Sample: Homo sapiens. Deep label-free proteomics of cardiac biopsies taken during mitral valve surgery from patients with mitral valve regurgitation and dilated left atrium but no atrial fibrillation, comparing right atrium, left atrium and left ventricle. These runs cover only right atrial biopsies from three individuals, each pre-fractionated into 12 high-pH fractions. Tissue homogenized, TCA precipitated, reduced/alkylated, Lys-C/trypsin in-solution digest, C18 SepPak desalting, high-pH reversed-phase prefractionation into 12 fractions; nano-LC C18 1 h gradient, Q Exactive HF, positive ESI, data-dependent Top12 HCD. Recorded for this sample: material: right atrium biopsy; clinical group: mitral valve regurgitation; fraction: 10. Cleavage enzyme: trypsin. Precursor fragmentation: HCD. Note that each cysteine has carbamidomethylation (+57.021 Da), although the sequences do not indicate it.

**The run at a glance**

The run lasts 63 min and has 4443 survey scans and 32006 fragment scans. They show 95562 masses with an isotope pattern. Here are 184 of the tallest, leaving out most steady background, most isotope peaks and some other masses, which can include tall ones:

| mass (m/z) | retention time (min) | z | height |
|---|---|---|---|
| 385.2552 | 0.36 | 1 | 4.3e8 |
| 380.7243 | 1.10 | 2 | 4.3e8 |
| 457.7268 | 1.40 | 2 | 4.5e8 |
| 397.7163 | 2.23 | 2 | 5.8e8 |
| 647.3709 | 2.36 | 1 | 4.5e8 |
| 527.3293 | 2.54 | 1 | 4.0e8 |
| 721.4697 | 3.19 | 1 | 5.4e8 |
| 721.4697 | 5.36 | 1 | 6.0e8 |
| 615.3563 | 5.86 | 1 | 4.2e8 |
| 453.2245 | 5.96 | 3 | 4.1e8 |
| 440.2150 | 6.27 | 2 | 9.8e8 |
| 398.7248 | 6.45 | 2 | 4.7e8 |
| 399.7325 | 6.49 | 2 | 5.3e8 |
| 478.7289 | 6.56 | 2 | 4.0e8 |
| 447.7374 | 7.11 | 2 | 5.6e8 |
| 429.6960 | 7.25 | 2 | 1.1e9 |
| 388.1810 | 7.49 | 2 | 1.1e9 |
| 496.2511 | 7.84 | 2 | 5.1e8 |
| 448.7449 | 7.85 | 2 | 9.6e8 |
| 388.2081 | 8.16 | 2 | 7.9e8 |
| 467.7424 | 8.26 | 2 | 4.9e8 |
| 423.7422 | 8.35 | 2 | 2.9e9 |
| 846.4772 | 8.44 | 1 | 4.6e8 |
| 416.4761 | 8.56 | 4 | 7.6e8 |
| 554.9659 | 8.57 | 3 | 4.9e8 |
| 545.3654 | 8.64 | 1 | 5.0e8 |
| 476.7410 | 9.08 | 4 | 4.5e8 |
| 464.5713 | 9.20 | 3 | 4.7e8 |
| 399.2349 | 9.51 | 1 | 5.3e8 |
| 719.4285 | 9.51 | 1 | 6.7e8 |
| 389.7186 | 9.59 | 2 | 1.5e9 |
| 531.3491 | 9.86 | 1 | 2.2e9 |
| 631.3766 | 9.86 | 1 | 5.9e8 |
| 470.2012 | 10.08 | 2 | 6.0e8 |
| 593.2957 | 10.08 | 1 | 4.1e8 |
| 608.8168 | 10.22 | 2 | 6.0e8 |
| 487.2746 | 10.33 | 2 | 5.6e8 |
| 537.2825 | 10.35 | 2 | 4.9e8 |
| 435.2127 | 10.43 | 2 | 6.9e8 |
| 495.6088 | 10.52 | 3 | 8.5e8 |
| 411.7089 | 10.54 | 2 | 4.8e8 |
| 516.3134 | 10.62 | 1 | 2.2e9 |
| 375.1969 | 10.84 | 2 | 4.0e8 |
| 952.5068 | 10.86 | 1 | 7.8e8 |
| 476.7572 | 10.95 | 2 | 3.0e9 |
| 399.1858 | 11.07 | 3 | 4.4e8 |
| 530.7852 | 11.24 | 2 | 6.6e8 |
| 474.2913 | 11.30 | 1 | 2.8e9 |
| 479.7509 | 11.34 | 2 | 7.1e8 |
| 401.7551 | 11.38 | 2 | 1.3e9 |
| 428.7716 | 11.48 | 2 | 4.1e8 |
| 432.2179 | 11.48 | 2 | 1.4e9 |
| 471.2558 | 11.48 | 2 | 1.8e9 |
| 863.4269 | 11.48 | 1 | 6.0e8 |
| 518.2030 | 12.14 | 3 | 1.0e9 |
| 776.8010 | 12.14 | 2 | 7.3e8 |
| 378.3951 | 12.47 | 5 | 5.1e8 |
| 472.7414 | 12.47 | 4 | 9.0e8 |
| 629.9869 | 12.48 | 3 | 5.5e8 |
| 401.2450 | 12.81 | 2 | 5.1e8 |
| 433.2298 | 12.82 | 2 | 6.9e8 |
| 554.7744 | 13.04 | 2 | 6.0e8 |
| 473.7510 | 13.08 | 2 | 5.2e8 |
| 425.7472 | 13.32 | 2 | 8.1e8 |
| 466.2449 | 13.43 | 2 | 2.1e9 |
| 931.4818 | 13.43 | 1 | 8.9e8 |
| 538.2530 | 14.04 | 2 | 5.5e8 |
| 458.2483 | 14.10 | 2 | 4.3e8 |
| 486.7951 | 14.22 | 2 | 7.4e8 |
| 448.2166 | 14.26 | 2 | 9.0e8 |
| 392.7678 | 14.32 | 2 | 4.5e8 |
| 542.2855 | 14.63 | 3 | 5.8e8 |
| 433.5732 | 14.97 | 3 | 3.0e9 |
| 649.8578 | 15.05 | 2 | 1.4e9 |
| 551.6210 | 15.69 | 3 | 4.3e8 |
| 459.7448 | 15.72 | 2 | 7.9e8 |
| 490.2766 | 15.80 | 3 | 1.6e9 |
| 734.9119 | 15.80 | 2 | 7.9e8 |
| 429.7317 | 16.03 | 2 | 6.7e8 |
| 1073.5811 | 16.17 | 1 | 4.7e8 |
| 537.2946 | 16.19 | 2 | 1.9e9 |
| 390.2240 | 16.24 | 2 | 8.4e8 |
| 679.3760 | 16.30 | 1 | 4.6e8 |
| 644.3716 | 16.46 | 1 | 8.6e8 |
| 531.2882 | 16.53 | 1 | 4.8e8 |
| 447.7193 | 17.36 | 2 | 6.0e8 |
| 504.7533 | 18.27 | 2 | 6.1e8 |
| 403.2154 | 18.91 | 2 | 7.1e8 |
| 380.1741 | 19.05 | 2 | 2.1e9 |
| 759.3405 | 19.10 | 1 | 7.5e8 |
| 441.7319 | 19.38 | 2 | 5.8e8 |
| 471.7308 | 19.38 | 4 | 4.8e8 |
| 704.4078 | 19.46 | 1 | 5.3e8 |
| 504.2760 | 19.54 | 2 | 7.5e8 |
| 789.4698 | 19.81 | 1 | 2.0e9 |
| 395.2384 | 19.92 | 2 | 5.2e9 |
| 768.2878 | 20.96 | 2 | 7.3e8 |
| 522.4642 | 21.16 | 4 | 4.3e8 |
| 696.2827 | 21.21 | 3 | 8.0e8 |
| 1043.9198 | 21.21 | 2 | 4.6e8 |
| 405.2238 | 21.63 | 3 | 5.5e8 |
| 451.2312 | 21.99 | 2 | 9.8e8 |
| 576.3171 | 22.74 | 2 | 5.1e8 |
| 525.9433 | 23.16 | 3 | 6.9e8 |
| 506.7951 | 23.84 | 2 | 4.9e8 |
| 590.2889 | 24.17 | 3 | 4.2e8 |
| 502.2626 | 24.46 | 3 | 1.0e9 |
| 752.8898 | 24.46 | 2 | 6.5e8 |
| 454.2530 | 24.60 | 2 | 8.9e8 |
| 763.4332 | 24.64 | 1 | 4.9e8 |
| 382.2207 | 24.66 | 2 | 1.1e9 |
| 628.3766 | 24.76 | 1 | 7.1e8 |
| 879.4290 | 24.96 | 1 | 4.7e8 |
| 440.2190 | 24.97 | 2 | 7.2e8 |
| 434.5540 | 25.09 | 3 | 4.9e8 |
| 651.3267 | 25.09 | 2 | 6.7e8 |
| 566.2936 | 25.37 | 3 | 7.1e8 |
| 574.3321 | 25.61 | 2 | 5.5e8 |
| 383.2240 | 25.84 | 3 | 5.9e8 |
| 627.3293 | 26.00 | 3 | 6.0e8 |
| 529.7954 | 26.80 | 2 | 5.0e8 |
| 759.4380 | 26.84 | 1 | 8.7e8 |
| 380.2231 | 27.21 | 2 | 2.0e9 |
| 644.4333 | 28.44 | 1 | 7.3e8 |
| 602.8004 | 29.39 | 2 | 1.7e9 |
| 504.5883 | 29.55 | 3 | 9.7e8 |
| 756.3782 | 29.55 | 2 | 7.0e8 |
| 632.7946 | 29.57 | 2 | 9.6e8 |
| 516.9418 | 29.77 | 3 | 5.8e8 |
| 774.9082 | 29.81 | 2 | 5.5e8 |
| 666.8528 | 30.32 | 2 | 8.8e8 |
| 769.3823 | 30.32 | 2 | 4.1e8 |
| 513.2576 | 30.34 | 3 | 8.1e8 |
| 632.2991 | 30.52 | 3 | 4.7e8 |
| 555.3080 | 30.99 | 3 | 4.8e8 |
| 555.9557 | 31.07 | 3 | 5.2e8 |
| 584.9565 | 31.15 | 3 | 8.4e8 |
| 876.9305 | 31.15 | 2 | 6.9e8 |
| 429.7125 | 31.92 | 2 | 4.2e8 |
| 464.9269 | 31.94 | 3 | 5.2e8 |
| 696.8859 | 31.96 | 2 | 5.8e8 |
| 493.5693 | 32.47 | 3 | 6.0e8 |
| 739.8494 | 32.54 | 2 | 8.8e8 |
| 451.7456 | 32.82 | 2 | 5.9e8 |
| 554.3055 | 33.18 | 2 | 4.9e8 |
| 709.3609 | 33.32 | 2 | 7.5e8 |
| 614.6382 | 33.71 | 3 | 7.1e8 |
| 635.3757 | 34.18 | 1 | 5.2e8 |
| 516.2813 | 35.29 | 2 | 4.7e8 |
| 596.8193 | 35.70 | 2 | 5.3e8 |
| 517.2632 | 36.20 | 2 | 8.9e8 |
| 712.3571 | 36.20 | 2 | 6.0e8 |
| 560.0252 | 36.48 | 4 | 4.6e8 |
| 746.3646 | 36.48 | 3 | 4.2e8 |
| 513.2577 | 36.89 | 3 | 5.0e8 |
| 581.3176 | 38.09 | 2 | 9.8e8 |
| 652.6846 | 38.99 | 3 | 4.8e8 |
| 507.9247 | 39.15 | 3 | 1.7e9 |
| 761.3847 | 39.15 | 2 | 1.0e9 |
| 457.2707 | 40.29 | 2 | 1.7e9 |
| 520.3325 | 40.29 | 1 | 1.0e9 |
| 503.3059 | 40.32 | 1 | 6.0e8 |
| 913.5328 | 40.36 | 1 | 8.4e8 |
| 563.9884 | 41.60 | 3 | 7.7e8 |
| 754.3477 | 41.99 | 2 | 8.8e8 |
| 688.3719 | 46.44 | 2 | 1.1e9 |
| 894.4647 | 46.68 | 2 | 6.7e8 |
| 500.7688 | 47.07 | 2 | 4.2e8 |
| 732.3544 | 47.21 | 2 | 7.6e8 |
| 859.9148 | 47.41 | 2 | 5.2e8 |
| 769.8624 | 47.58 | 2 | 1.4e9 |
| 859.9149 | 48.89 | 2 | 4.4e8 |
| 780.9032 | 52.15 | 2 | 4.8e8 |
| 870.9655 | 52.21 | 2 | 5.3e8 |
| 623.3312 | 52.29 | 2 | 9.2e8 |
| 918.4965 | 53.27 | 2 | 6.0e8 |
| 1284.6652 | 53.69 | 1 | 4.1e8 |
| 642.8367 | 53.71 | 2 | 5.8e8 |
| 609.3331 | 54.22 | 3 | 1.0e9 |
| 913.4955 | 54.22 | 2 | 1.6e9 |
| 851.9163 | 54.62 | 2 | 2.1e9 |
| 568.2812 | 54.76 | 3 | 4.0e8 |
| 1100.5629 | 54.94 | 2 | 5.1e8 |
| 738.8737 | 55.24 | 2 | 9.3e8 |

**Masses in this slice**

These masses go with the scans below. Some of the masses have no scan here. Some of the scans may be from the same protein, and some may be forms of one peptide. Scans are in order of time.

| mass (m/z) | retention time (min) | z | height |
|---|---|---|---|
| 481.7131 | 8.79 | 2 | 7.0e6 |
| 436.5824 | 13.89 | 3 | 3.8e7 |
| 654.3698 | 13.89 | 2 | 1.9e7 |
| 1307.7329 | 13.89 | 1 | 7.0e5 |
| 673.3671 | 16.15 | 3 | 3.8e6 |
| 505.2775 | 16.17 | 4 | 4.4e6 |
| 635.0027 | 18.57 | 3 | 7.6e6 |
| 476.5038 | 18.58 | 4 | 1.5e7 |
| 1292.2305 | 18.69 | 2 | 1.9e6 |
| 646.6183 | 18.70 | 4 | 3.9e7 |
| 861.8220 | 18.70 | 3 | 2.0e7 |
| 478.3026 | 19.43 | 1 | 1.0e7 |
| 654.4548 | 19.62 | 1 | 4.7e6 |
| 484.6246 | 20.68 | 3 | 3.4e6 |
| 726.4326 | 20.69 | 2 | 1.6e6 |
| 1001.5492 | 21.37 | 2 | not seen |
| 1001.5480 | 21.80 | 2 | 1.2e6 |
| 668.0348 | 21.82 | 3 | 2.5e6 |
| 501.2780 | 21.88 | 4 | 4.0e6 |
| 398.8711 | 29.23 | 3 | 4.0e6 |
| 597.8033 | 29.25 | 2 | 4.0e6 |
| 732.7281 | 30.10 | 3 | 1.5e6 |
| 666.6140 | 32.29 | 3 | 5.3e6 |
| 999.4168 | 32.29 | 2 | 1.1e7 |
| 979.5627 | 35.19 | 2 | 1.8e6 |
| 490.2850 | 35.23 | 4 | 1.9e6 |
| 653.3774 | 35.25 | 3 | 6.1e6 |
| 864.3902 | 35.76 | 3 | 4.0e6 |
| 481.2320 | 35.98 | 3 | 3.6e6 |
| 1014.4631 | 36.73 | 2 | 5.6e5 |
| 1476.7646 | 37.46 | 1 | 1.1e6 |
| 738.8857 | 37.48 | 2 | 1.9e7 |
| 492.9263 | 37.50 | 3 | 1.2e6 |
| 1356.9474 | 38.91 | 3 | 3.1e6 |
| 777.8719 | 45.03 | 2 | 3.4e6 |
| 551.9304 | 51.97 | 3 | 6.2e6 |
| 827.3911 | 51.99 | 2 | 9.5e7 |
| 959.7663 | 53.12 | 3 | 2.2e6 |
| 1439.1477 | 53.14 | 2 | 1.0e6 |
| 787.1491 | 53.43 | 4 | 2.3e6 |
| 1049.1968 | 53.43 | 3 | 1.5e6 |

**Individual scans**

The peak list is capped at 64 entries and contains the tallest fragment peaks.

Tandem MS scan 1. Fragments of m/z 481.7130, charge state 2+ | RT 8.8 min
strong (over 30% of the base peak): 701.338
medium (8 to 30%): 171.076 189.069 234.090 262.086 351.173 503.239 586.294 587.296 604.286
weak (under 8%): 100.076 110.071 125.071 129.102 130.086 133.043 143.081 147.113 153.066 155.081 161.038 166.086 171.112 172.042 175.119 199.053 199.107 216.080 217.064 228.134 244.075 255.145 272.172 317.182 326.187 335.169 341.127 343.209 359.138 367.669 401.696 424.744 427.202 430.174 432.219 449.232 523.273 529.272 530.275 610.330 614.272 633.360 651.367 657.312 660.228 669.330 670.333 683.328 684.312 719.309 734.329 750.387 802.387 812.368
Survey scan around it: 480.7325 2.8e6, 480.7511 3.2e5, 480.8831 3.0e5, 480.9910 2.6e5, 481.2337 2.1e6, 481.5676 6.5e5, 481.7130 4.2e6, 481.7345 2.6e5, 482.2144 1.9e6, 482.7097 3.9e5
Interpretation: CTPTCAPR
Probability: 0.99
Annotation:
* 133.043 = a1
* 171.112 = TP-CO internal
* 175.119 = y1
* 199.107 = TP internal
* 234.090 = a2
* 244.075 = b2-H2O
* 255.145 = y2-NH3
* 262.086 = b2
* 272.172 = y2
* 341.127 = b3-H2O
* 343.209 = y3
* 351.173 = y6^2
* 359.138 = b3
* 401.696 = y7^2
* 430.174 = PTCA internal
* 503.239 = y4
* 604.286 = y5
* 683.328 = y6-H2O
* 684.312 = y6-NH3
* 701.338 = y6
* 802.387 = y7

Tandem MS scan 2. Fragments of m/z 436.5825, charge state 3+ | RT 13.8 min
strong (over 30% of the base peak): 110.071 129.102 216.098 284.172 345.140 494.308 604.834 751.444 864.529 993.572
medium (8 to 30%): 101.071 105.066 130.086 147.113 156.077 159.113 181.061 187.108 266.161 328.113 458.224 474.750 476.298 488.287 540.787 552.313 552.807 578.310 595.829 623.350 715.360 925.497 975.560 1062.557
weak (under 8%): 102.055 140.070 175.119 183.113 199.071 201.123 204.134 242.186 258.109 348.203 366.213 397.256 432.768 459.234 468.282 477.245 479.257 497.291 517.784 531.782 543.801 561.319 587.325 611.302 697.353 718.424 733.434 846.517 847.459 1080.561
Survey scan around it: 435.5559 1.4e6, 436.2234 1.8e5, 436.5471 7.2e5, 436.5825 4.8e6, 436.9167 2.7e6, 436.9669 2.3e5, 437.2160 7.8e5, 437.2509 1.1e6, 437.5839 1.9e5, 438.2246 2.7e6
Interpretation: VSQELKEPLHK
Probability: 0.99
Annotation:
* 101.071 = imm Q
* 102.055 = imm E
* 110.071 = imm H
* 129.102 = y1-H2O
* 130.086 = y1-NH3
* 147.113 = y1
* 159.113 = a2
* 187.108 = b2
* 216.098 = SQ internal
* 242.186 = LK internal
* 258.109 = QE internal
* 266.161 = y2-H2O
* 284.172 = y2
* 345.140 = SQE internal
* 348.203 = PLH internal
* 397.256 = y3
* 432.768 = y7^2
* 458.224 = SQEL internal
* 468.282 = LKEP internal
* 476.298 = y4-H2O
* 477.245 = EPLH internal
* 488.287 = y8-H2O^2
* 494.308 = y4
* 497.291 = y8^2
* 552.313 = y9-H2O^2
* 552.807 = y9-NH3^2
* 561.319 = y9^2
* 595.829 = y10-H2O^2
* 604.834 = y10^2
* 623.350 = y5
* 733.434 = y6-H2O
* 751.444 = y6
* 846.517 = y7-H2O
* 864.529 = y7
* 975.560 = y8-H2O
* 993.572 = y8

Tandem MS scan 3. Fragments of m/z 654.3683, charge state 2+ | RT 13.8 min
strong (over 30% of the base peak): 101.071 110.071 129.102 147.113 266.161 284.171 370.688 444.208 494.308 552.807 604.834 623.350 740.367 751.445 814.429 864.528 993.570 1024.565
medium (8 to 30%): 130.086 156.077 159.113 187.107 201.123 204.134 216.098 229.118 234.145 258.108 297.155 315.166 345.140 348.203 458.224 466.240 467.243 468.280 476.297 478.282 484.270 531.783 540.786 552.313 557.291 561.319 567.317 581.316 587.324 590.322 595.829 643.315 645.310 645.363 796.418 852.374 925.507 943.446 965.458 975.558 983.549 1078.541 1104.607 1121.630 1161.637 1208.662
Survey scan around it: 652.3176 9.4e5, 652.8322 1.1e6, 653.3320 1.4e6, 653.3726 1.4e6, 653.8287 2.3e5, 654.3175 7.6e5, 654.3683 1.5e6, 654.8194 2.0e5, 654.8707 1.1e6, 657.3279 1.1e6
The same neutral mass as scan 2, in a different charge state and at about the same time. The peaks in common include scan 2's y2, y4, y5, y6, y7, y8, y9^2 and y10^2.
Interpretation: VSQELKEPLHK
Probability: 0.99
Annotation:
* 101.071 = imm Q
* 110.071 = imm H
* 129.102 = y1-H2O
* 130.086 = y1-NH3
* 147.113 = y1
* 159.113 = a2
* 187.107 = b2
* 216.098 = SQ internal
* 258.108 = QE internal
* 266.161 = y2-H2O
* 284.171 = y2
* 297.155 = b3-H2O
* 315.166 = b3
* 345.140 = SQE internal
* 348.203 = PLH internal
* 444.208 = b4
* 458.224 = SQEL internal
* 468.280 = LKEP internal
* 476.297 = y4-H2O
* 494.308 = y4
* 552.313 = y9-H2O^2
* 552.807 = y9-NH3^2
* 557.291 = b5
* 561.319 = y9^2
* 581.316 = b10^2
* 595.829 = y10-H2O^2
* 604.834 = y10^2
* 623.350 = y5
* 645.363 = prec-H2O^2
* 751.445 = y6
* 796.418 = b7-H2O
* 814.429 = b7
* 864.528 = y7
* 975.558 = y8-H2O
* 993.570 = y8
* 1024.565 = b9
* 1104.607 = y9-NH3
* 1121.630 = y9
* 1208.662 = y10

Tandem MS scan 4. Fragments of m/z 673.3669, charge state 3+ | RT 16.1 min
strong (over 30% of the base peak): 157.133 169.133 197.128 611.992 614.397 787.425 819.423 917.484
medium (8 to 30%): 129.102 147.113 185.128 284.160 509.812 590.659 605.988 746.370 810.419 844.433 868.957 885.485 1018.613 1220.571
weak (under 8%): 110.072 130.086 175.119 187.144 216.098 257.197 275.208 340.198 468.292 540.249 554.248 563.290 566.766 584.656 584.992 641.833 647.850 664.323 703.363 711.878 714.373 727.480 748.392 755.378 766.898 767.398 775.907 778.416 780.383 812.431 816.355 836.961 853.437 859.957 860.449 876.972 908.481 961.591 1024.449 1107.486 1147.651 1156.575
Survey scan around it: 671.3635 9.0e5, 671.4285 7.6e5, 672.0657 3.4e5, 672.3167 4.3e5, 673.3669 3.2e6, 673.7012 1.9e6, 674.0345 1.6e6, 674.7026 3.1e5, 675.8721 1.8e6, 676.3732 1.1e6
Interpretation: AIPVSQQM[+15.9949]EGPHLPNKKK
Probability: 0.99
Annotation:
* 110.072 = imm H
* 129.102 = y1-H2O
* 130.086 = y1-NH3
* 147.113 = y1
* 157.133 = a2
* 169.133 = PV-CO internal
* 185.128 = b2
* 197.128 = PV internal
* 216.098 = SQ internal
* 257.197 = y2-H2O
* 275.208 = y2
* 284.160 = PVS internal
* 340.198 = PNK internal
* 468.292 = PNKK internal
* 509.812 = y9^2
* 611.992 = y16^3
* 614.397 = y5
* 647.850 = y11^2
* 703.363 = y12-NH3^2
* 711.878 = y12^2
* 727.480 = y6
* 766.898 = y13-H2O^2
* 767.398 = y13-NH3^2
* 775.907 = y13^2
* 787.425 = y14-CH4SO^2
* 810.419 = y14-H2O^2
* 819.423 = y14^2
* 836.961 = y15-CH4SO^2
* 859.957 = y15-H2O^2
* 860.449 = y15-NH3^2
* 868.957 = y15^2
* 885.485 = y16-CH4SO^2
* 908.481 = y16-H2O^2
* 917.484 = y16^2
* 961.591 = y8
* 1018.613 = y9
* 1147.651 = y10

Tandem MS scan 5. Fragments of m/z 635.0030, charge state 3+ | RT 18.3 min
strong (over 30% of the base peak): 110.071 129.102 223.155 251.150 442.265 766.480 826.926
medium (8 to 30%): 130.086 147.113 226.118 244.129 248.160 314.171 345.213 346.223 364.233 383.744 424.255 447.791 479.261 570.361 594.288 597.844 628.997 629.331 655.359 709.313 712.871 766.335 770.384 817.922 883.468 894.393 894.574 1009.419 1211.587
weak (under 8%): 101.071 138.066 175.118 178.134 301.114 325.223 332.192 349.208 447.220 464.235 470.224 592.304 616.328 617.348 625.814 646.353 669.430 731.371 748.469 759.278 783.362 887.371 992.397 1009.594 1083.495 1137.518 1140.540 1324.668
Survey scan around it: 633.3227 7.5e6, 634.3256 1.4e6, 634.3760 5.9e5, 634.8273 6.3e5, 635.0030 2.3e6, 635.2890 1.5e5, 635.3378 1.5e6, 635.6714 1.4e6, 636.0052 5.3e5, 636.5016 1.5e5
Interpretation: HLLDDN[+0.9840]GQDKPVKPPTK
Probability: 0.99
Annotation:
* 101.071 = imm Q
* 110.071 = imm H
* 129.102 = y1-H2O
* 130.086 = y1-NH3
* 147.113 = y1
* 223.155 = a2
* 244.129 = DK internal
* 248.160 = y2
* 251.150 = b2
* 301.114 = N[+0.9840]GQ internal
* 325.223 = KPV internal
* 345.213 = y3
* 346.223 = b3-H2O
* 364.233 = b3
* 383.744 = y7^2
* 424.255 = y4-H2O
* 442.265 = y4
* 447.791 = y8^2
* 479.261 = b4
* 570.361 = y5
* 594.288 = b5
* 597.844 = y11^2
* 628.997 = prec-H2O^3
* 629.331 = prec-NH3^3
* 646.353 = y12-H2O^2
* 655.359 = y12^2
* 669.430 = y6
* 709.313 = b6
* 712.871 = y13^2
* 731.371 = b13^2
* 748.469 = y7-H2O
* 766.335 = b7
* 766.480 = y7
* 770.384 = y14^2
* 817.922 = y15-H2O^2
* 826.926 = y15^2
* 883.468 = y16^2
* 894.393 = b8
* 894.574 = y8
* 992.397 = b9-NH3
* 1009.419 = b9
* 1009.594 = y9
* 1137.518 = b10

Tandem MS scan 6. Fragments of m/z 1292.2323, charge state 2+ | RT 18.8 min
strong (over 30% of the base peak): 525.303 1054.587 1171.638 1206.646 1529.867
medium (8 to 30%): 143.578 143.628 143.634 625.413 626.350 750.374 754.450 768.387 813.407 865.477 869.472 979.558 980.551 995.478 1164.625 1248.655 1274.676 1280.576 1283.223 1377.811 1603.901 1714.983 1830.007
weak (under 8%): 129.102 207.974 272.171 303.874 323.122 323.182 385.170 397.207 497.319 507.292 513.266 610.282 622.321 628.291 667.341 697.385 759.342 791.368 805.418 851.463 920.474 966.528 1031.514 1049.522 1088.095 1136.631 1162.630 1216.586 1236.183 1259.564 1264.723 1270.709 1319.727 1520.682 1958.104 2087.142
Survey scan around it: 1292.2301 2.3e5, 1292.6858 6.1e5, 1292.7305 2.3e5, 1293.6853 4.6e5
Interpretation: LKPATDKDGKPLLPEPEEKPKPR
Probability: 0.99
Annotation:
* 272.171 = y2
* 385.170 = PATD internal
* 497.319 = y4
* 513.266 = PATDK internal
* 625.413 = y5
* 626.350 = b6
* 628.291 = PATDKD internal
* 754.450 = b7
* 851.463 = b8-H2O
* 869.472 = b8
* 979.558 = y17^2
* 980.551 = y8
* 1054.587 = b10
* 1162.630 = y21-H2O^2
* 1171.638 = y21^2
* 1206.646 = y10
* 1264.723 = b12
* 1283.223 = prec-H2O^2
* 1319.727 = y11
* 1377.811 = b13
* 1529.867 = y13
* 1603.901 = b15
* 1714.983 = y15
* 1830.007 = b17
* 1958.104 = y17
* 2087.142 = b19

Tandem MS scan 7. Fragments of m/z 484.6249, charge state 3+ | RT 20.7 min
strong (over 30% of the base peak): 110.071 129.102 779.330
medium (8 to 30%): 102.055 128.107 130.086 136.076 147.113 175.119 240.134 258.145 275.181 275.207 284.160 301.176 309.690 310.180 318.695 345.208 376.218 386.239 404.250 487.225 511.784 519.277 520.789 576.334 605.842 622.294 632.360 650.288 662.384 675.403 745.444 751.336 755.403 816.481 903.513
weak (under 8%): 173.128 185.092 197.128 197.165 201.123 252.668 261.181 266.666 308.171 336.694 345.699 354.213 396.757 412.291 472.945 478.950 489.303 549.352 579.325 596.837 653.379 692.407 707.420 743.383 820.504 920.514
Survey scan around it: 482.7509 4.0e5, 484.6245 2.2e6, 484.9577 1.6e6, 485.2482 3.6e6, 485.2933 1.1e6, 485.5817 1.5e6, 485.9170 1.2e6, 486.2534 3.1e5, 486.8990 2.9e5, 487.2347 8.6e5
Interpretation: KLGIHSALLDEKK
Probability: 0.99
Annotation:
* 102.055 = imm E
* 110.071 = imm H
* 129.102 = y1-H2O
* 130.086 = y1-NH3
* 147.113 = y1
* 240.134 = EK-H2O internal
* 258.145 = EK internal
* 266.666 = b5-NH3^2
* 275.181 = b5^2
* 275.207 = y2
* 308.171 = y5-NH3^2
* 309.690 = b6-H2O^2
* 310.180 = b6-NH3^2
* 318.695 = b6^2
* 345.208 = b7-H2O^2
* 345.699 = b7-NH3^2
* 354.213 = b7^2
* 386.239 = y3-H2O
* 404.250 = y3
* 412.291 = b4
* 478.950 = prec-NH3^3
* 511.784 = y9-H2O^2
* 519.277 = y4
* 520.789 = y9^2
* 549.352 = b5
* 596.837 = y11-H2O^2
* 605.842 = y11^2
* 632.360 = y5
* 653.379 = b12^2
* 662.384 = y12^2
* 707.420 = b7
* 745.444 = y6
* 816.481 = y7
* 820.504 = b8
* 903.513 = y8
Probable second peptide in the scan: NRESYEVSLTQK (3+, m/z 485.25): y3 376.218, b4 487.225, y4 489.303, y5 576.334, b5 650.288, y6 675.403, b6 779.330

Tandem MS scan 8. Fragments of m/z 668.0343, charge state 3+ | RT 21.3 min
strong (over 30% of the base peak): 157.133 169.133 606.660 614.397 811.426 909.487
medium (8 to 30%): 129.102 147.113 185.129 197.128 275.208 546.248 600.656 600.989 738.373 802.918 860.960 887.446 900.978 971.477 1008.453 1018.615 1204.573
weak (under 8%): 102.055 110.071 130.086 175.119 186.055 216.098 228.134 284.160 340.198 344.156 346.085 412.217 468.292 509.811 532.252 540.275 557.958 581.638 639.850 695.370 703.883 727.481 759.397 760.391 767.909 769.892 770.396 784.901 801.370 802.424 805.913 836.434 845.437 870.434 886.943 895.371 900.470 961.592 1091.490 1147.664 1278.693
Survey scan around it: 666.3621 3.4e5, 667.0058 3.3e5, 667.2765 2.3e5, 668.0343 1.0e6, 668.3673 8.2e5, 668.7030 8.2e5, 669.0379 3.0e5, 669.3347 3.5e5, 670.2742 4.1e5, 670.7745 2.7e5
Compared with scan 4, the neutral mass is about 16.00 Da lighter. Recurring here: that scan's y1, y2, y5, y6, y8, y9, y9^2 and y10. Moved by the same mass, divided by the ion's charge: scan 4's y11^2 to 639.850, y12^2 to 703.883, y13^2 to 767.909, y14^2 to 811.426, y15^2 to 860.960.
Interpretation: AIPVSQQMEGPHLPNKKK
Probability: 0.99
Annotation:
* 102.055 = imm E
* 110.071 = imm H
* 129.102 = y1-H2O
* 130.086 = y1-NH3
* 147.113 = y1
* 157.133 = a2
* 169.133 = PV-CO internal
* 185.129 = b2
* 197.128 = PV internal
* 216.098 = SQ internal
* 275.208 = y2
* 284.160 = PVS internal
* 340.198 = PNK internal
* 344.156 = SQQ internal
* 412.217 = PVSQ internal
* 468.292 = PNKK internal
* 509.811 = y9^2
* 540.275 = PVSQQ internal
* 606.660 = y16^3
* 614.397 = y5
* 639.850 = y11^2
* 695.370 = y12-NH3^2
* 703.883 = y12^2
* 727.481 = y6
* 759.397 = y13-NH3^2
* 767.909 = y13^2
* 802.424 = y14-H2O^2
* 802.918 = y14-NH3^2
* 811.426 = y14^2
* 860.960 = y15^2
* 900.978 = y16-NH3^2
* 909.487 = y16^2
* 961.592 = y8
* 1018.615 = y9
* 1147.664 = y10
* 1278.693 = y11

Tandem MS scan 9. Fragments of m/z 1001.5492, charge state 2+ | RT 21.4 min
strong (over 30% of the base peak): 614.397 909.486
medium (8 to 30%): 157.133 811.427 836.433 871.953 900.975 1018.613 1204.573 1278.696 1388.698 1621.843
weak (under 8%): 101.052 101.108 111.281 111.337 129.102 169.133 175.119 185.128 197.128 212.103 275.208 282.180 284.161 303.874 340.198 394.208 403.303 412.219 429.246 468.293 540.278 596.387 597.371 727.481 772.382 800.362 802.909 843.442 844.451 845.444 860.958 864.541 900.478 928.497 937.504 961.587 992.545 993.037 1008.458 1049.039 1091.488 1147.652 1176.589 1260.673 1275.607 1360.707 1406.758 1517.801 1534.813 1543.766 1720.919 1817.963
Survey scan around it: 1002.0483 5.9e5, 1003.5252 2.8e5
Same neutral mass as scan 8, at another charge and at about the same time. The peaks in common include scan 8's y6, y8, y9, y10, y11, y14^2, y15^2 and y16^2.
Interpretation: AIPVSQQMEGPHLPNKKK
Probability: 0.99
Annotation:
* 101.108 = imm K
* 129.102 = y1-H2O
* 157.133 = a2
* 169.133 = PV-CO internal
* 185.128 = b2
* 197.128 = PV internal
* 212.103 = PN internal
* 275.208 = y2
* 282.180 = b3
* 284.161 = PVS internal
* 340.198 = PNK internal
* 403.303 = y3
* 412.219 = PVSQ internal
* 468.293 = PNKK internal
* 540.278 = PVSQQ internal
* 597.371 = y5-NH3
* 614.397 = y5
* 727.481 = y6
* 802.909 = y14-NH3^2
* 811.427 = y14^2
* 860.958 = y15^2
* 864.541 = y7
* 900.478 = y16-H2O^2
* 900.975 = y16-NH3^2
* 909.486 = y16^2
* 928.497 = b17^2
* 961.587 = y8
* 992.545 = prec-H2O^2
* 993.037 = prec-NH3^2
* 1018.613 = y9
* 1147.652 = y10
* 1260.673 = y11-H2O
* 1275.607 = b12
* 1278.696 = y11
* 1360.707 = a13
* 1388.698 = b13
* 1406.758 = y12
* 1517.801 = y13-NH3
* 1534.813 = y13
* 1621.843 = y14
* 1720.919 = y15
* 1817.963 = y16

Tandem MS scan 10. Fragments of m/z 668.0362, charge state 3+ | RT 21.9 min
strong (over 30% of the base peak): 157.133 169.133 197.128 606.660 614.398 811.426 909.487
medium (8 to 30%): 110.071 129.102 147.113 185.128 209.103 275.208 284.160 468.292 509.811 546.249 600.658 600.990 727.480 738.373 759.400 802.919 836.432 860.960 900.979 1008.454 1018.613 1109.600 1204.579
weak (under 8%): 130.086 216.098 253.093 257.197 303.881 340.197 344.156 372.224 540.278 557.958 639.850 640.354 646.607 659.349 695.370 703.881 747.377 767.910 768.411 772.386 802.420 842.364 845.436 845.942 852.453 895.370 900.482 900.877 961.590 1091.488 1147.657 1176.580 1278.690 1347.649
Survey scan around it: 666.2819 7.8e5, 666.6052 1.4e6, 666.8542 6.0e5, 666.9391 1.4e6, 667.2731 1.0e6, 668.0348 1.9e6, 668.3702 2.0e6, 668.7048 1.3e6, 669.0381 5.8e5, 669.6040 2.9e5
The same neutral mass as scan 9, in a different charge state. Shared peaks include scan 9's y6, y8, y9, y10, y11, y14^2, y15^2 and y16^2.
Interpretation: AIPVSQQMEGPHLPNKKK
Probability: 0.99
Annotation:
* 110.071 = imm H
* 129.102 = y1-H2O
* 130.086 = y1-NH3
* 147.113 = y1
* 157.133 = a2
* 169.133 = PV-CO internal
* 185.128 = b2
* 197.128 = PV internal
* 216.098 = SQ internal
* 257.197 = y2-H2O
* 275.208 = y2
* 284.160 = PVS internal
* 340.197 = PNK internal
* 344.156 = SQQ internal
* 468.292 = PNKK internal
* 509.811 = y9^2
* 540.278 = PVSQQ internal
* 606.660 = y16^3
* 614.398 = y5
* 639.850 = y11^2
* 640.354 = y11^2 iso1
* 695.370 = y12-NH3^2
* 703.881 = y12^2
* 727.480 = y6
* 759.400 = y13-NH3^2
* 767.910 = y13^2
* 768.411 = y13^2 iso1
* 802.420 = y14-H2O^2
* 802.919 = y14-NH3^2
* 811.426 = y14^2
* 852.453 = y15-NH3^2
* 860.960 = y15^2
* 900.482 = y16-H2O^2
* 900.979 = y16-NH3^2
* 909.487 = y16^2
* 961.590 = y8
* 1018.613 = y9
* 1147.657 = y10
* 1278.690 = y11

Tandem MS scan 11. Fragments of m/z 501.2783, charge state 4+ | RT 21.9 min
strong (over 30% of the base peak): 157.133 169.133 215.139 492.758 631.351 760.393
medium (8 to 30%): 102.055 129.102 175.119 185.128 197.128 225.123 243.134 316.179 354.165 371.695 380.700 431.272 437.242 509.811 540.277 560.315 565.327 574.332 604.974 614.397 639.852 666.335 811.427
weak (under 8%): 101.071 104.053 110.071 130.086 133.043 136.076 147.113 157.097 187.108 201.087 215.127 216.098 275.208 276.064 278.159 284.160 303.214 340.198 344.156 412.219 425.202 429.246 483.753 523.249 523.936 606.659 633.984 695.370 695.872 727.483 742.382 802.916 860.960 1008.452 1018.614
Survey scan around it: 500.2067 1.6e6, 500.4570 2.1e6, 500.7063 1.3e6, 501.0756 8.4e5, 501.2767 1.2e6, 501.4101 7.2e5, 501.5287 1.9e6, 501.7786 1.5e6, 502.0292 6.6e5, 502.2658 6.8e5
The same neutral mass as scan 9, at another charge. The peaks in common include that scan's b2, y2, y5, y6, y9, y14^2 and y15^2.
Interpretation: AIPVSQQMEGPHLPNKKK
Probability: 0.99
Annotation:
* 101.071 = imm Q
* 102.055 = imm E
* 104.053 = imm M
* 110.071 = imm H
* 129.102 = y1-H2O
* 130.086 = y1-NH3
* 147.113 = y1
* 157.133 = a2
* 185.128 = b2
* 275.208 = y2
* 284.160 = PVS internal
* 340.198 = PNK internal
* 344.156 = SQQ internal
* 412.219 = PVSQ internal
* 509.811 = y9^2
* 540.277 = PVSQQ internal
* 565.327 = y10-H2O^2
* 574.332 = y10^2
* 606.659 = y16^3
* 614.397 = y5
* 639.852 = y11^2
* 695.370 = y12-NH3^2
* 695.872 = y12-NH3^2 iso1
* 727.483 = y6
* 802.916 = y14-NH3^2
* 811.427 = y14^2
* 860.960 = y15^2
* 1018.614 = y9

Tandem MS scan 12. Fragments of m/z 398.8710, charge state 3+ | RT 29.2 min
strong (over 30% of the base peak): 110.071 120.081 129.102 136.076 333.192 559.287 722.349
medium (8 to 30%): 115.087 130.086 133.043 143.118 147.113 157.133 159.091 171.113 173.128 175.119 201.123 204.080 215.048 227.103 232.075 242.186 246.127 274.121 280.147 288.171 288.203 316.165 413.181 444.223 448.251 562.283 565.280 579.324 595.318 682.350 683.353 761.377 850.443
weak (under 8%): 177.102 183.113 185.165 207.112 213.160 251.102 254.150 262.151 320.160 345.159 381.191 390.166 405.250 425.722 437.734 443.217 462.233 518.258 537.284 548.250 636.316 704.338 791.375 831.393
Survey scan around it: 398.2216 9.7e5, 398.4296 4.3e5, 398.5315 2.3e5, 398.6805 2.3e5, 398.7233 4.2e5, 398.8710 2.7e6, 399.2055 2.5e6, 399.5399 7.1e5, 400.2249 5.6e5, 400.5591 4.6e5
Interpretation: ACLKYPEWK
Probability: 0.99
Annotation:
* 129.102 = y1-H2O
* 130.086 = y1-NH3
* 133.043 = imm C(cam)
* 136.076 = imm Y
* 147.113 = y1
* 159.091 = imm W
* 204.080 = a2
* 232.075 = b2
* 280.147 = y4^2
* 316.165 = y2-NH3
* 333.192 = y2
* 345.159 = b3
* 390.166 = YPE internal
* 405.250 = LKY internal
* 413.181 = PEW internal
* 425.722 = y6^2
* 444.223 = y3-H2O
* 462.233 = y3
* 518.258 = KYPE internal
* 559.287 = y4
* 562.283 = y8^2
* 565.280 = CLKY internal
* 636.316 = b5
* 704.338 = y5-H2O
* 722.349 = y5
* 850.443 = y6

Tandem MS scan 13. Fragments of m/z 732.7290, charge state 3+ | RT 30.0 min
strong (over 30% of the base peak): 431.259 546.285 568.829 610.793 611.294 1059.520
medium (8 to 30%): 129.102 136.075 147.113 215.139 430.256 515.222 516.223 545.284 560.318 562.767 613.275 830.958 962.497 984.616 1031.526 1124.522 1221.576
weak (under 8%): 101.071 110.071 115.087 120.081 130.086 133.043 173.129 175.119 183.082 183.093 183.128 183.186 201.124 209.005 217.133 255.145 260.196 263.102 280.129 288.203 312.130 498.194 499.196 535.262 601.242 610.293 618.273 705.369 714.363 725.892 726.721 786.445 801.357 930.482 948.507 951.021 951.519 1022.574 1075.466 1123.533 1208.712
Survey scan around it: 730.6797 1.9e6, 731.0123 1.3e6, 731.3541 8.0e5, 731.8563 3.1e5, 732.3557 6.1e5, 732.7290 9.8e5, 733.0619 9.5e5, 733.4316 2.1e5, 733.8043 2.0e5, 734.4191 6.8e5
Interpretation: YNTRPLGQEPPRVSLSQPR via the M+1 peak
Probability: 0.90
Annotation:
* 101.071 = imm Q
* 136.075 = imm Y
* 175.119 = y1
* 255.145 = y2-NH3
* 535.262 = b4
* 560.318 = y10-NH3^2
* 568.829 = y10^2
* 705.369 = b12^2
* 725.892 = y13^2
* 726.721 = prec-NH3^3
* 786.445 = y7
* 830.958 = y15^2
* 930.482 = b8
* 951.021 = y17-NH3^2
* 951.519 = y17-NH3^2 iso1
* 962.497 = b17^2
* 1022.574 = y9-NH3
* 1031.526 = a9
* 1059.520 = b9

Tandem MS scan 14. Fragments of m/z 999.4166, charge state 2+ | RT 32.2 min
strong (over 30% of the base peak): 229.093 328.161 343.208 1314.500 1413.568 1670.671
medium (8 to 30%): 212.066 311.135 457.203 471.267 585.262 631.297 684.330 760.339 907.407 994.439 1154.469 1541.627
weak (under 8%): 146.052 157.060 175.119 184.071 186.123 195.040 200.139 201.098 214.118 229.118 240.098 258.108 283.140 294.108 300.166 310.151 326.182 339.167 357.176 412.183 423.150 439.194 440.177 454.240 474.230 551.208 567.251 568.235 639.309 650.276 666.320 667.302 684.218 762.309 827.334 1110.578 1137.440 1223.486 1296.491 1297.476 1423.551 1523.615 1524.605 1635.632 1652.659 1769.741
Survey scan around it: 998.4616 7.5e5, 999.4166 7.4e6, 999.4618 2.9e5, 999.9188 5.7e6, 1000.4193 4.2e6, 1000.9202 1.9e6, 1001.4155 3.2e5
Interpretation: NNVEQVCCSFECQPAR
Probability: 0.99
Annotation:
* 175.119 = y1
* 186.123 = NV-CO internal
* 201.098 = a2
* 212.066 = b2-NH3
* 214.118 = NV internal
* 229.093 = b2
* 229.118 = VE internal
* 240.098 = EQ-H2O internal
* 258.108 = EQ internal
* 300.166 = a3
* 310.151 = b3-H2O
* 311.135 = b3-NH3
* 326.182 = y3-NH3
* 328.161 = b3
* 339.167 = VEQ-H2O internal
* 343.208 = y3
* 357.176 = VEQ internal
* 439.194 = b4-H2O
* 440.177 = b4-NH3
* 454.240 = y4-NH3
* 457.203 = b4
* 471.267 = y4
* 567.251 = b5-H2O
* 568.235 = b5-NH3
* 585.262 = b5
* 631.297 = y5
* 666.320 = b6-H2O
* 667.302 = b6-NH3
* 684.330 = b6
* 760.339 = y6
* 762.309 = y12-H2O^2
* 827.334 = b7-NH3
* 907.407 = y7
* 994.439 = y8
* 1137.440 = y9-NH3
* 1154.469 = y9
* 1296.491 = y10-H2O
* 1297.476 = y10-NH3
* 1314.500 = y10
* 1413.568 = y11
* 1523.615 = y12-H2O
* 1524.605 = y12-NH3
* 1541.627 = y12
* 1652.659 = y13-H2O
* 1670.671 = y13
* 1769.741 = y14

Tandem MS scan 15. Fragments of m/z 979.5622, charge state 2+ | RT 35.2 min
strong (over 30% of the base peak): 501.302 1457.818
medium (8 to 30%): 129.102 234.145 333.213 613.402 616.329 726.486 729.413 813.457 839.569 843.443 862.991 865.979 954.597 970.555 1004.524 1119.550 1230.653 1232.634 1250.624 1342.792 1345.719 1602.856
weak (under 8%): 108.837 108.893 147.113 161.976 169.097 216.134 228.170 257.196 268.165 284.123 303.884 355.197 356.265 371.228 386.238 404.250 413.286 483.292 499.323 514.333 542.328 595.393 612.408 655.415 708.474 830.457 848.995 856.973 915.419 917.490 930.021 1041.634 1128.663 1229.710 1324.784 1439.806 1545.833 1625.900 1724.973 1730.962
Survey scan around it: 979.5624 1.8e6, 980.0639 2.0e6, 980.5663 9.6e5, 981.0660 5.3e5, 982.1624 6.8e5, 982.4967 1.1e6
Interpretation: VKKGSLLIDSSTIDPAVSK
Probability: 0.99
Annotation:
* 129.102 = y1-H2O
* 147.113 = y1
* 169.097 = PA internal
* 216.134 = y2-H2O
* 228.170 = b2
* 234.145 = y2
* 257.196 = KK internal
* 268.165 = PAV internal
* 284.123 = DPA internal
* 333.213 = y3
* 355.197 = PAVS internal
* 356.265 = b3
* 371.228 = GSLL internal
* 386.238 = y4-H2O
* 404.250 = y4
* 413.286 = b4
* 483.292 = b5-NH3
* 501.302 = y5
* 595.393 = b6-H2O
* 613.402 = b6
* 616.329 = y6
* 708.474 = b7-H2O
* 726.486 = b7
* 729.413 = y7
* 813.457 = b16^2
* 830.457 = y8
* 839.569 = b8
* 856.973 = y17-H2O^2
* 862.991 = b17^2
* 865.979 = y17^2
* 917.490 = y9
* 930.021 = y18^2
* 954.597 = b9
* 970.555 = prec-H2O^2
* 1004.524 = y10
* 1041.634 = b10
* 1119.550 = y11
* 1128.663 = b11
* 1229.710 = b12
* 1232.634 = y12
* 1324.784 = b13-H2O
* 1342.792 = b13
* 1345.719 = y13
* 1439.806 = b14-H2O
* 1457.818 = b14
* 1545.833 = y15
* 1602.856 = y16
* 1625.900 = b16
* 1724.973 = b17
* 1730.962 = y17

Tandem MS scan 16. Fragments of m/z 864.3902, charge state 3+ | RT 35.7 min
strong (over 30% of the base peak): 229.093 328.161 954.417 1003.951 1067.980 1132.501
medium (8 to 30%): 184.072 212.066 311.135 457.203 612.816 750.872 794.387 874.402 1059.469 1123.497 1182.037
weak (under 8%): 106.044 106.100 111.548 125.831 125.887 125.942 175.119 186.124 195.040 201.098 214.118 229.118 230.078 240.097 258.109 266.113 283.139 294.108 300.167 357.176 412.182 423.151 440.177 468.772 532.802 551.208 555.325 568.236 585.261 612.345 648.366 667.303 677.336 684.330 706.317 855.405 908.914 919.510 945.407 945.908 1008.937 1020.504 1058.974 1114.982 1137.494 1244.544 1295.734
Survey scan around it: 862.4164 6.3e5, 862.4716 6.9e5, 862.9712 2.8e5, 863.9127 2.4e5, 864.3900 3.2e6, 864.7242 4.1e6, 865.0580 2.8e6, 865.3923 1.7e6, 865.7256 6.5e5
Compared with scan 14, this peptide measures about 593.33 Da heavier. The peaks in common include that scan's b2, b3, b4, b5, b6 and y1.
Interpretation: NNVEQVCCSFECQPARGPP[+15.9949]GLR
Probability: 0.70
Other contenders: something unlisted, probability 0.30
Annotation:
* 175.119 = y1
* 186.124 = NV-CO internal
* 201.098 = a2
* 212.066 = b2-NH3
* 214.118 = NV internal
* 229.093 = b2
* 229.118 = VE internal
* 240.097 = EQ-H2O internal
* 258.109 = EQ internal
* 300.167 = a3
* 311.135 = b3-NH3
* 328.161 = b3
* 357.176 = VEQ internal
* 440.177 = b4-NH3
* 457.203 = b4
* 468.772 = y9^2
* 532.802 = y10^2
* 555.325 = y5
* 568.236 = b5-NH3
* 585.261 = b5
* 612.345 = y6
* 612.816 = y11^2
* 667.303 = b6-NH3
* 677.336 = y12^2
* 684.330 = b6
* 750.872 = y13^2
* 794.387 = y14^2
* 874.402 = y15^2
* 919.510 = y9-NH3
* 945.407 = y16-H2O^2
* 945.908 = y16-NH3^2
* 954.417 = y16^2
* 1003.951 = y17^2
* 1058.974 = y18-H2O^2
* 1059.469 = y18-NH3^2
* 1067.980 = y18^2
* 1123.497 = y19-H2O^2
* 1132.501 = y19^2
* 1182.037 = y20^2

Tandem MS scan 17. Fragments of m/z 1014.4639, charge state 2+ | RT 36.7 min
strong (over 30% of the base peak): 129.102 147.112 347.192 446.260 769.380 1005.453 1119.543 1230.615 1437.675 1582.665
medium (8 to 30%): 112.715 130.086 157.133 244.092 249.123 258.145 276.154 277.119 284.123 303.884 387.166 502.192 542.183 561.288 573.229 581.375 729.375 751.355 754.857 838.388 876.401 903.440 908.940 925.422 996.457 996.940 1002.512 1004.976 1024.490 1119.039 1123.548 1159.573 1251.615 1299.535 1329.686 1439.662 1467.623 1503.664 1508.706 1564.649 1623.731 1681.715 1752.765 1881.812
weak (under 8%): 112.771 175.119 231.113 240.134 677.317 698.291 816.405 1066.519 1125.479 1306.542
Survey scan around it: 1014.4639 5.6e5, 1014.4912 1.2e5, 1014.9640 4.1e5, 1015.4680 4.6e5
Interpretation: none found

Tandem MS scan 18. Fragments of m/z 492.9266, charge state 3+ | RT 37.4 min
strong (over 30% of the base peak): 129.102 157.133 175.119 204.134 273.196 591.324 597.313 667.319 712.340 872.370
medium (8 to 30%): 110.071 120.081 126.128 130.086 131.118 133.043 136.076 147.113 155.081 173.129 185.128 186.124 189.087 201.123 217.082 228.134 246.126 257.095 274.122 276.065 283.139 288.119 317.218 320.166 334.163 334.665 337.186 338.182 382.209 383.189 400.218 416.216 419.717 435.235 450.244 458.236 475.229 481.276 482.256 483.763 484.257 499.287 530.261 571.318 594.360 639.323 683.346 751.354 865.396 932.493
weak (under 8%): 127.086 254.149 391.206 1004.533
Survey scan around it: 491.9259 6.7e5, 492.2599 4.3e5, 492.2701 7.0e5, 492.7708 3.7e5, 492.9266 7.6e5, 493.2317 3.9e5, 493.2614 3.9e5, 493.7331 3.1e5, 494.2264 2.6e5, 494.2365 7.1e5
Interpretation: QATVVLNCVGPYR
Probability: 0.99
Annotation:
* 133.043 = imm C(cam)
* 136.076 = imm Y
* 175.119 = y1
* 254.149 = VGP internal
* 283.139 = b3-H2O
* 338.182 = y2
* 382.209 = b4-H2O
* 383.189 = b4-NH3
* 400.218 = b4
* 435.235 = y3
* 475.229 = y4-NH3
* 481.276 = b5-H2O
* 482.256 = b5-NH3
* 499.287 = b5
* 591.324 = y5
* 594.360 = b6-H2O
* 751.354 = y6
* 865.396 = y7

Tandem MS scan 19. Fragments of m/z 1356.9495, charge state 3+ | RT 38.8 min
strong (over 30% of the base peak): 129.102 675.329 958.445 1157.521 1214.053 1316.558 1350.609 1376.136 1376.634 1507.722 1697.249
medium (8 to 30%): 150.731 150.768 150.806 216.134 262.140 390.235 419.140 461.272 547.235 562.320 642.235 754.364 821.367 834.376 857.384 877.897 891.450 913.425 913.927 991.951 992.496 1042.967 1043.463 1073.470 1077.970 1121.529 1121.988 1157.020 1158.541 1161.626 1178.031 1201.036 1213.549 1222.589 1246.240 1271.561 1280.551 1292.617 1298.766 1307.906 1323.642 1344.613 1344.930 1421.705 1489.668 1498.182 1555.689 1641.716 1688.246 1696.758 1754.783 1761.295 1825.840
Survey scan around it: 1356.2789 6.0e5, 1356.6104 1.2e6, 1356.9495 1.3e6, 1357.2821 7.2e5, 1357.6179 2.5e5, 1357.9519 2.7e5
Interpretation: SEDSKKPADDQDPIDALSGDLDSCPSTTETSQNTAKDK via the M+2 peak
Probability: 0.99
Annotation:
* 129.102 = y1-H2O
* 216.134 = SK internal
* 262.140 = y2
* 390.235 = y3
* 419.140 = b4
* 461.272 = y4
* 547.235 = b5
* 562.320 = y5
* 642.235 = PADDQD internal
* 675.329 = b6
* 754.364 = y14^2
* 821.367 = b15^2
* 834.376 = y15^2
* 877.897 = y16^2
* 891.450 = y8
* 913.425 = b17^2
* 913.927 = b17^2 iso1
* 958.445 = b9
* 991.951 = y18^2
* 992.496 = y9
* 1042.967 = b20^2
* 1043.463 = b20^2 iso1
* 1073.470 = b10
* 1077.970 = y20^2
* 1157.020 = b22^2
* 1157.521 = b22^2 iso1
* 1178.031 = y22^2
* 1213.549 = y23^2
* 1214.053 = y23^2 iso1
* 1222.589 = y11
* 1280.551 = b24^2
* 1316.558 = b12
* 1323.642 = y12
* 1350.609 = prec-NH3^3
* 1376.136 = y26^2
* 1376.634 = y26^2 iso1
* 1507.722 = y14
* 1641.716 = b15
* 1688.246 = y32-NH3^2
* 1696.758 = y32^2
* 1697.249 = y32^2 iso1
* 1754.783 = y16
* 1825.840 = b17

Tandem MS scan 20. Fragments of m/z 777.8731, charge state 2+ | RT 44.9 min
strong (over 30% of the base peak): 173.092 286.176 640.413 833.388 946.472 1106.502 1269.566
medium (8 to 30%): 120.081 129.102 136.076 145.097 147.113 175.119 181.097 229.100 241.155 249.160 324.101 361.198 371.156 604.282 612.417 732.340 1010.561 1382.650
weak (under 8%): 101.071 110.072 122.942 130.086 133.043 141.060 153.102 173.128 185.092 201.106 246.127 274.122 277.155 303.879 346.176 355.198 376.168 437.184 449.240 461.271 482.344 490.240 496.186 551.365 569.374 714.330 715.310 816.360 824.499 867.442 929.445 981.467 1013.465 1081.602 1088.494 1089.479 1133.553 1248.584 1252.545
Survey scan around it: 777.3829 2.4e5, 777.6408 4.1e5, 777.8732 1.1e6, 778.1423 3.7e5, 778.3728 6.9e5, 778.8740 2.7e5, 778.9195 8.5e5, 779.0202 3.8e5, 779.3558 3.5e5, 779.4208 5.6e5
Interpretation: TAIYCLTQNEWR
Probability: 0.99
Annotation:
* 101.071 = imm Q
* 133.043 = imm C(cam)
* 136.076 = imm Y
* 145.097 = a2
* 173.092 = b2
* 175.119 = y1
* 246.127 = CL-CO internal
* 249.160 = IY-CO internal
* 274.122 = CL internal
* 277.155 = IY internal
* 286.176 = b3
* 324.101 = YC internal
* 361.198 = y2
* 437.184 = IYC internal
* 449.240 = b4
* 490.240 = y3
* 604.282 = y4
* 714.330 = y5-H2O
* 715.310 = y5-NH3
* 732.340 = y5
* 816.360 = y6-NH3
* 833.388 = y6
* 929.445 = y7-NH3
* 946.472 = y7
* 1088.494 = y8-H2O
* 1089.479 = y8-NH3
* 1106.502 = y8
* 1252.545 = y9-NH3
* 1269.566 = y9
* 1382.650 = y10

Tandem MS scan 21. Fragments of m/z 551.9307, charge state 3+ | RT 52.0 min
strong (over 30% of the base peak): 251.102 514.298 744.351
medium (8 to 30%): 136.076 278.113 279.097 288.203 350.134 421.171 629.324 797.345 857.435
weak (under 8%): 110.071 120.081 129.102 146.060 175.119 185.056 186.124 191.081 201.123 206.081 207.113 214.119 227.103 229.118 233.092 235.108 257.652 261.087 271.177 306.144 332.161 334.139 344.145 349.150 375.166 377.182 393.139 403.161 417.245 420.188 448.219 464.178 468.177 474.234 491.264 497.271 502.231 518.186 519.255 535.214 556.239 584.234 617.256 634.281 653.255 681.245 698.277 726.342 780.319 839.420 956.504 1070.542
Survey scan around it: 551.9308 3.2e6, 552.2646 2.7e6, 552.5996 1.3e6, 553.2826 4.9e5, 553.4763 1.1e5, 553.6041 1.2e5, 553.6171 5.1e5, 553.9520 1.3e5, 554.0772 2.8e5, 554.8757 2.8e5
Interpretation: DYAAYNVLDDPELR
Probability: 0.99
Annotation:
* 136.076 = imm Y
* 175.119 = y1
* 186.124 = NV-CO internal
* 201.123 = LD-CO internal
* 207.113 = YA-CO internal
* 214.119 = NV internal
* 227.103 = PE internal
* 229.118 = LD internal
* 235.108 = YA internal
* 251.102 = a2
* 257.652 = y4^2
* 261.087 = b2-H2O
* 271.177 = y2-NH3
* 278.113 = YN internal
* 279.097 = b2
* 288.203 = y2
* 306.144 = YAA internal
* 344.145 = LDD internal
* 349.150 = AYN internal
* 350.134 = b3
* 377.182 = YNV internal
* 403.161 = b4-H2O
* 417.245 = y3
* 420.188 = AAYN internal
* 421.171 = b4
* 448.219 = AYNV internal
* 497.271 = y4-NH3
* 514.298 = y4
* 556.239 = a5
* 584.234 = b5
* 629.324 = y5
* 681.245 = b6-NH3
* 698.277 = b6
* 726.342 = y6-H2O
* 744.351 = y6
* 780.319 = b7-NH3
* 797.345 = b7
* 839.420 = y7-H2O
* 857.435 = y7
* 956.504 = y8
* 1070.542 = y9

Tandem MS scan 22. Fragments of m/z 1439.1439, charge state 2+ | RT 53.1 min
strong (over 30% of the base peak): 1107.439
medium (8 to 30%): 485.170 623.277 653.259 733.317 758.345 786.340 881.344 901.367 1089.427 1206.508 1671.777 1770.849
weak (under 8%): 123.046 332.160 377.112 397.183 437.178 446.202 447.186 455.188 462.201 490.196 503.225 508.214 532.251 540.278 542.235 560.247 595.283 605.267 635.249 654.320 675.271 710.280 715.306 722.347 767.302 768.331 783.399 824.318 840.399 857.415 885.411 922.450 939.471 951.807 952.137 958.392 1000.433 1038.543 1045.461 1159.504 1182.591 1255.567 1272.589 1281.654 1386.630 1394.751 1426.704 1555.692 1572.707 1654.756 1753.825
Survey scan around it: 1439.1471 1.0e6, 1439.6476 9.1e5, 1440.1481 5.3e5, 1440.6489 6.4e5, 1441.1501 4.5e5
Interpretation: TCDIKDPSQNINWVVPEGGGGPAYN[+0.9840]GM
Probability: 0.85
Other contenders: something unlisted, probability 0.15
Annotation:
* 332.160 = PAY internal
* 377.112 = b3
* 447.186 = PAYN[+0.9840] internal
* 455.188 = PEGGGG internal
* 462.201 = a4
* 485.170 = y4
* 490.196 = b4
* 540.278 = PSQNI internal
* 653.259 = y6
* 654.320 = PSQNIN internal
* 710.280 = y7
* 715.306 = b6-H2O
* 733.317 = b6
* 767.302 = y8
* 824.318 = y9
* 881.344 = y10
* 1045.461 = b9
* 1089.427 = y12-H2O
* 1107.439 = y12
* 1159.504 = b10
* 1206.508 = y13
* 1255.567 = b11-NH3
* 1272.589 = b11
* 1386.630 = b12
* 1555.692 = b13-NH3
* 1572.707 = b13
* 1654.756 = b14-NH3
* 1671.777 = b14
* 1753.825 = b15-NH3
* 1770.849 = b15

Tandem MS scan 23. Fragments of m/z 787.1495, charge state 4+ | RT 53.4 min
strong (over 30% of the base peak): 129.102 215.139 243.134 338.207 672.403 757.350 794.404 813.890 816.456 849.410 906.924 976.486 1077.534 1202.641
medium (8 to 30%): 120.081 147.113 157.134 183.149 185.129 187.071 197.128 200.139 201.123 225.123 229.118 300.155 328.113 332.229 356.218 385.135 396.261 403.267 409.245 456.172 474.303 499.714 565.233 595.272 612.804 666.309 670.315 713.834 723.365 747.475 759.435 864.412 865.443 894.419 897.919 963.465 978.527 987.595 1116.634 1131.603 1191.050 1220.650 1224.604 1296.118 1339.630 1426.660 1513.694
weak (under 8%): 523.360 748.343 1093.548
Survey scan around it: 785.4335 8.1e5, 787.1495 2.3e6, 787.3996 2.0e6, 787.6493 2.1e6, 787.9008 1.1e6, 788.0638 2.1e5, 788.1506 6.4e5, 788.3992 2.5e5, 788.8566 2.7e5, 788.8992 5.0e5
Interpretation: ELLAKPIGPDDAIDALSSDFTCGSPTAAGKK
Probability: 0.99
Annotation:
* 120.081 = imm F
* 129.102 = y1-H2O
* 147.113 = y1
* 157.134 = LA-CO internal
* 185.129 = LA internal
* 187.071 = DA internal
* 200.139 = AK internal
* 201.123 = LS internal
* 215.139 = a2
* 225.123 = b2-H2O
* 229.118 = ID internal
* 243.134 = b2
* 300.155 = DAI internal
* 328.113 = PDD internal
* 332.229 = y3
* 338.207 = b3-H2O
* 356.218 = b3
* 385.135 = GPDD internal
* 396.261 = KPIG internal
* 403.267 = y4
* 409.245 = b4-H2O
* 474.303 = y5
* 595.272 = PIGPDD internal
* 612.804 = y12^2
* 670.315 = y13^2
* 672.403 = y7
* 713.834 = y14^2
* 747.475 = b7-H2O
* 748.343 = y15-H2O^2
* 757.350 = y15^2
* 759.435 = y8
* 813.890 = y16^2
* 816.456 = y9
* 849.410 = y17^2
* 864.412 = y26^3
* 897.919 = y18-H2O^2
* 906.924 = y18^2
* 963.465 = y19^2
* 976.486 = y10
* 1077.534 = y11
* 1131.603 = b11-H2O
* 1191.050 = y24^2
* 1202.641 = b12-H2O
* 1220.650 = b12
* 1224.604 = y12
* 1296.118 = y26^2
* 1339.630 = y13
* 1426.660 = y14
* 1513.694 = y15

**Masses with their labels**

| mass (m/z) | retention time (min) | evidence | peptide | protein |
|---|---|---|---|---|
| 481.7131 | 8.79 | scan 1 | CTPTCAPR | a variant or close relative of LTBP4 |
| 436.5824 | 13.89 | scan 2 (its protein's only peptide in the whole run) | VSQELKEPLHK | BCL2L13 (rests on one peptide) |
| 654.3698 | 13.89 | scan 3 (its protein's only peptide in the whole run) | VSQELKEPLHK | BCL2L13 (rests on one peptide) |
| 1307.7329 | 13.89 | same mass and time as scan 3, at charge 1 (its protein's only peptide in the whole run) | VSQELKEPLHK | BCL2L13 (rests on one peptide) |
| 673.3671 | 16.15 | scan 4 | AIPVSQQM[+15.9949]EGPHLPNKKK | CAST |
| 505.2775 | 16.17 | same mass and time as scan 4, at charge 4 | AIPVSQQM[+15.9949]EGPHLPNKKK | CAST |
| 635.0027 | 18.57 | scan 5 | HLLDDN[+0.9840]GQDKPVKPPTK | CAST |
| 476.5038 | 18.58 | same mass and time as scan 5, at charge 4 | HLLDDN[+0.9840]GQDKPVKPPTK | CAST |
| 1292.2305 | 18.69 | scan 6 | LKPATDKDGKPLLPEPEEKPKPR | CAST |
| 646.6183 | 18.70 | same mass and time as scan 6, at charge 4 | LKPATDKDGKPLLPEPEEKPKPR | CAST |
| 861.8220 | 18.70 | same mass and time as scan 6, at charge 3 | LKPATDKDGKPLLPEPEEKPKPR | CAST |
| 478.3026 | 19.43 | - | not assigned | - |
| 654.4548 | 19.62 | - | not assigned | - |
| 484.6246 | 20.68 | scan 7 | KLGIHSALLDEKK | GLRX5 |
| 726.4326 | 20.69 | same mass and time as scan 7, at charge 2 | KLGIHSALLDEKK | GLRX5 |
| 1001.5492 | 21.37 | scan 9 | AIPVSQQMEGPHLPNKKK | CAST |
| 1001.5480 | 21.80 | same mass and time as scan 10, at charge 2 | AIPVSQQMEGPHLPNKKK | CAST |
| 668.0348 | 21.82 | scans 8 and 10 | AIPVSQQMEGPHLPNKKK | CAST |
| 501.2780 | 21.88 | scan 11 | AIPVSQQMEGPHLPNKKK | CAST |
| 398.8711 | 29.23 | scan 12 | ACLKYPEWK | STARD10 |
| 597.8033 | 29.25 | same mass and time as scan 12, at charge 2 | ACLKYPEWK | STARD10 |
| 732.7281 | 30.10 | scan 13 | YNTRPLGQEPPRVSLSQPR via the M+1 peak | LTBP4 |
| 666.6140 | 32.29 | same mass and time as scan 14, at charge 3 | NNVEQVCCSFECQPAR | COL6A1 |
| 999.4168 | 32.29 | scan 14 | NNVEQVCCSFECQPAR | COL6A1 |
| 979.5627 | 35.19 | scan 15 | VKKGSLLIDSSTIDPAVSK | HIBADH |
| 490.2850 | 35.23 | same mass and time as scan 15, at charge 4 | VKKGSLLIDSSTIDPAVSK | HIBADH |
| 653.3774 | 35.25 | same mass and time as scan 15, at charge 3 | VKKGSLLIDSSTIDPAVSK | HIBADH |
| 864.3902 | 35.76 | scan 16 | NNVEQVCCSFECQPARGPP[+15.9949]GLR (uncertain) | COL6A1, if the peptide is right |
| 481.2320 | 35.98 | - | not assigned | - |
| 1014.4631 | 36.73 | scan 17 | not assigned | - |
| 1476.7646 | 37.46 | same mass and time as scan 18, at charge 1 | QATVVLNCVGPYR | SCCPDH |
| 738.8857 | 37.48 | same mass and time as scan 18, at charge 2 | QATVVLNCVGPYR | SCCPDH |
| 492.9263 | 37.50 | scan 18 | QATVVLNCVGPYR | SCCPDH |
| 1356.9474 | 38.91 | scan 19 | SEDSKKPADDQDPIDALSGDLDSCPSTTETSQNTAKDK via the M+2 peak | CAST |
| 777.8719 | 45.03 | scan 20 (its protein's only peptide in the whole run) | TAIYCLTQNEWR | DCUN1D2 (rests on one peptide) |
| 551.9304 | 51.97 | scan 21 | DYAAYNVLDDPELR | GLRX5 |
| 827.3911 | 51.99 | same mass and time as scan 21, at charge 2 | DYAAYNVLDDPELR | GLRX5 |
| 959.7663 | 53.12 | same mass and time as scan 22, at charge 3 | TCDIKDPSQNINWVVPEGGGGPAYN[+0.9840]GM | ETFDH |
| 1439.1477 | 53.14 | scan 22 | TCDIKDPSQNINWVVPEGGGGPAYN[+0.9840]GM | ETFDH |
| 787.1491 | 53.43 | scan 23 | ELLAKPIGPDDAIDALSSDFTCGSPTAAGKK | a variant or close relative of CAST |
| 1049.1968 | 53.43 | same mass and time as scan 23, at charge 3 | ELLAKPIGPDDAIDALSSDFTCGSPTAAGKK | a variant or close relative of CAST |

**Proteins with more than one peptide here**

- Scans 1 and 13: 2 peptides of Latent-transforming growth factor beta-binding protein 4 (LTBP4, Q8N2S1) or of its close relatives.
- Scans 4, 5, 6, 8, 9, 10, 11, 19 and 23: 5 peptides of Calpastatin (CAST, P20810) or of its close relatives.
- Scans 7 and 21: 2 peptides of Glutaredoxin-related protein 5, mitochondrial (GLRX5, Q86SX6). These scans cover residues 84-97 and 140-152 of its 157 residues.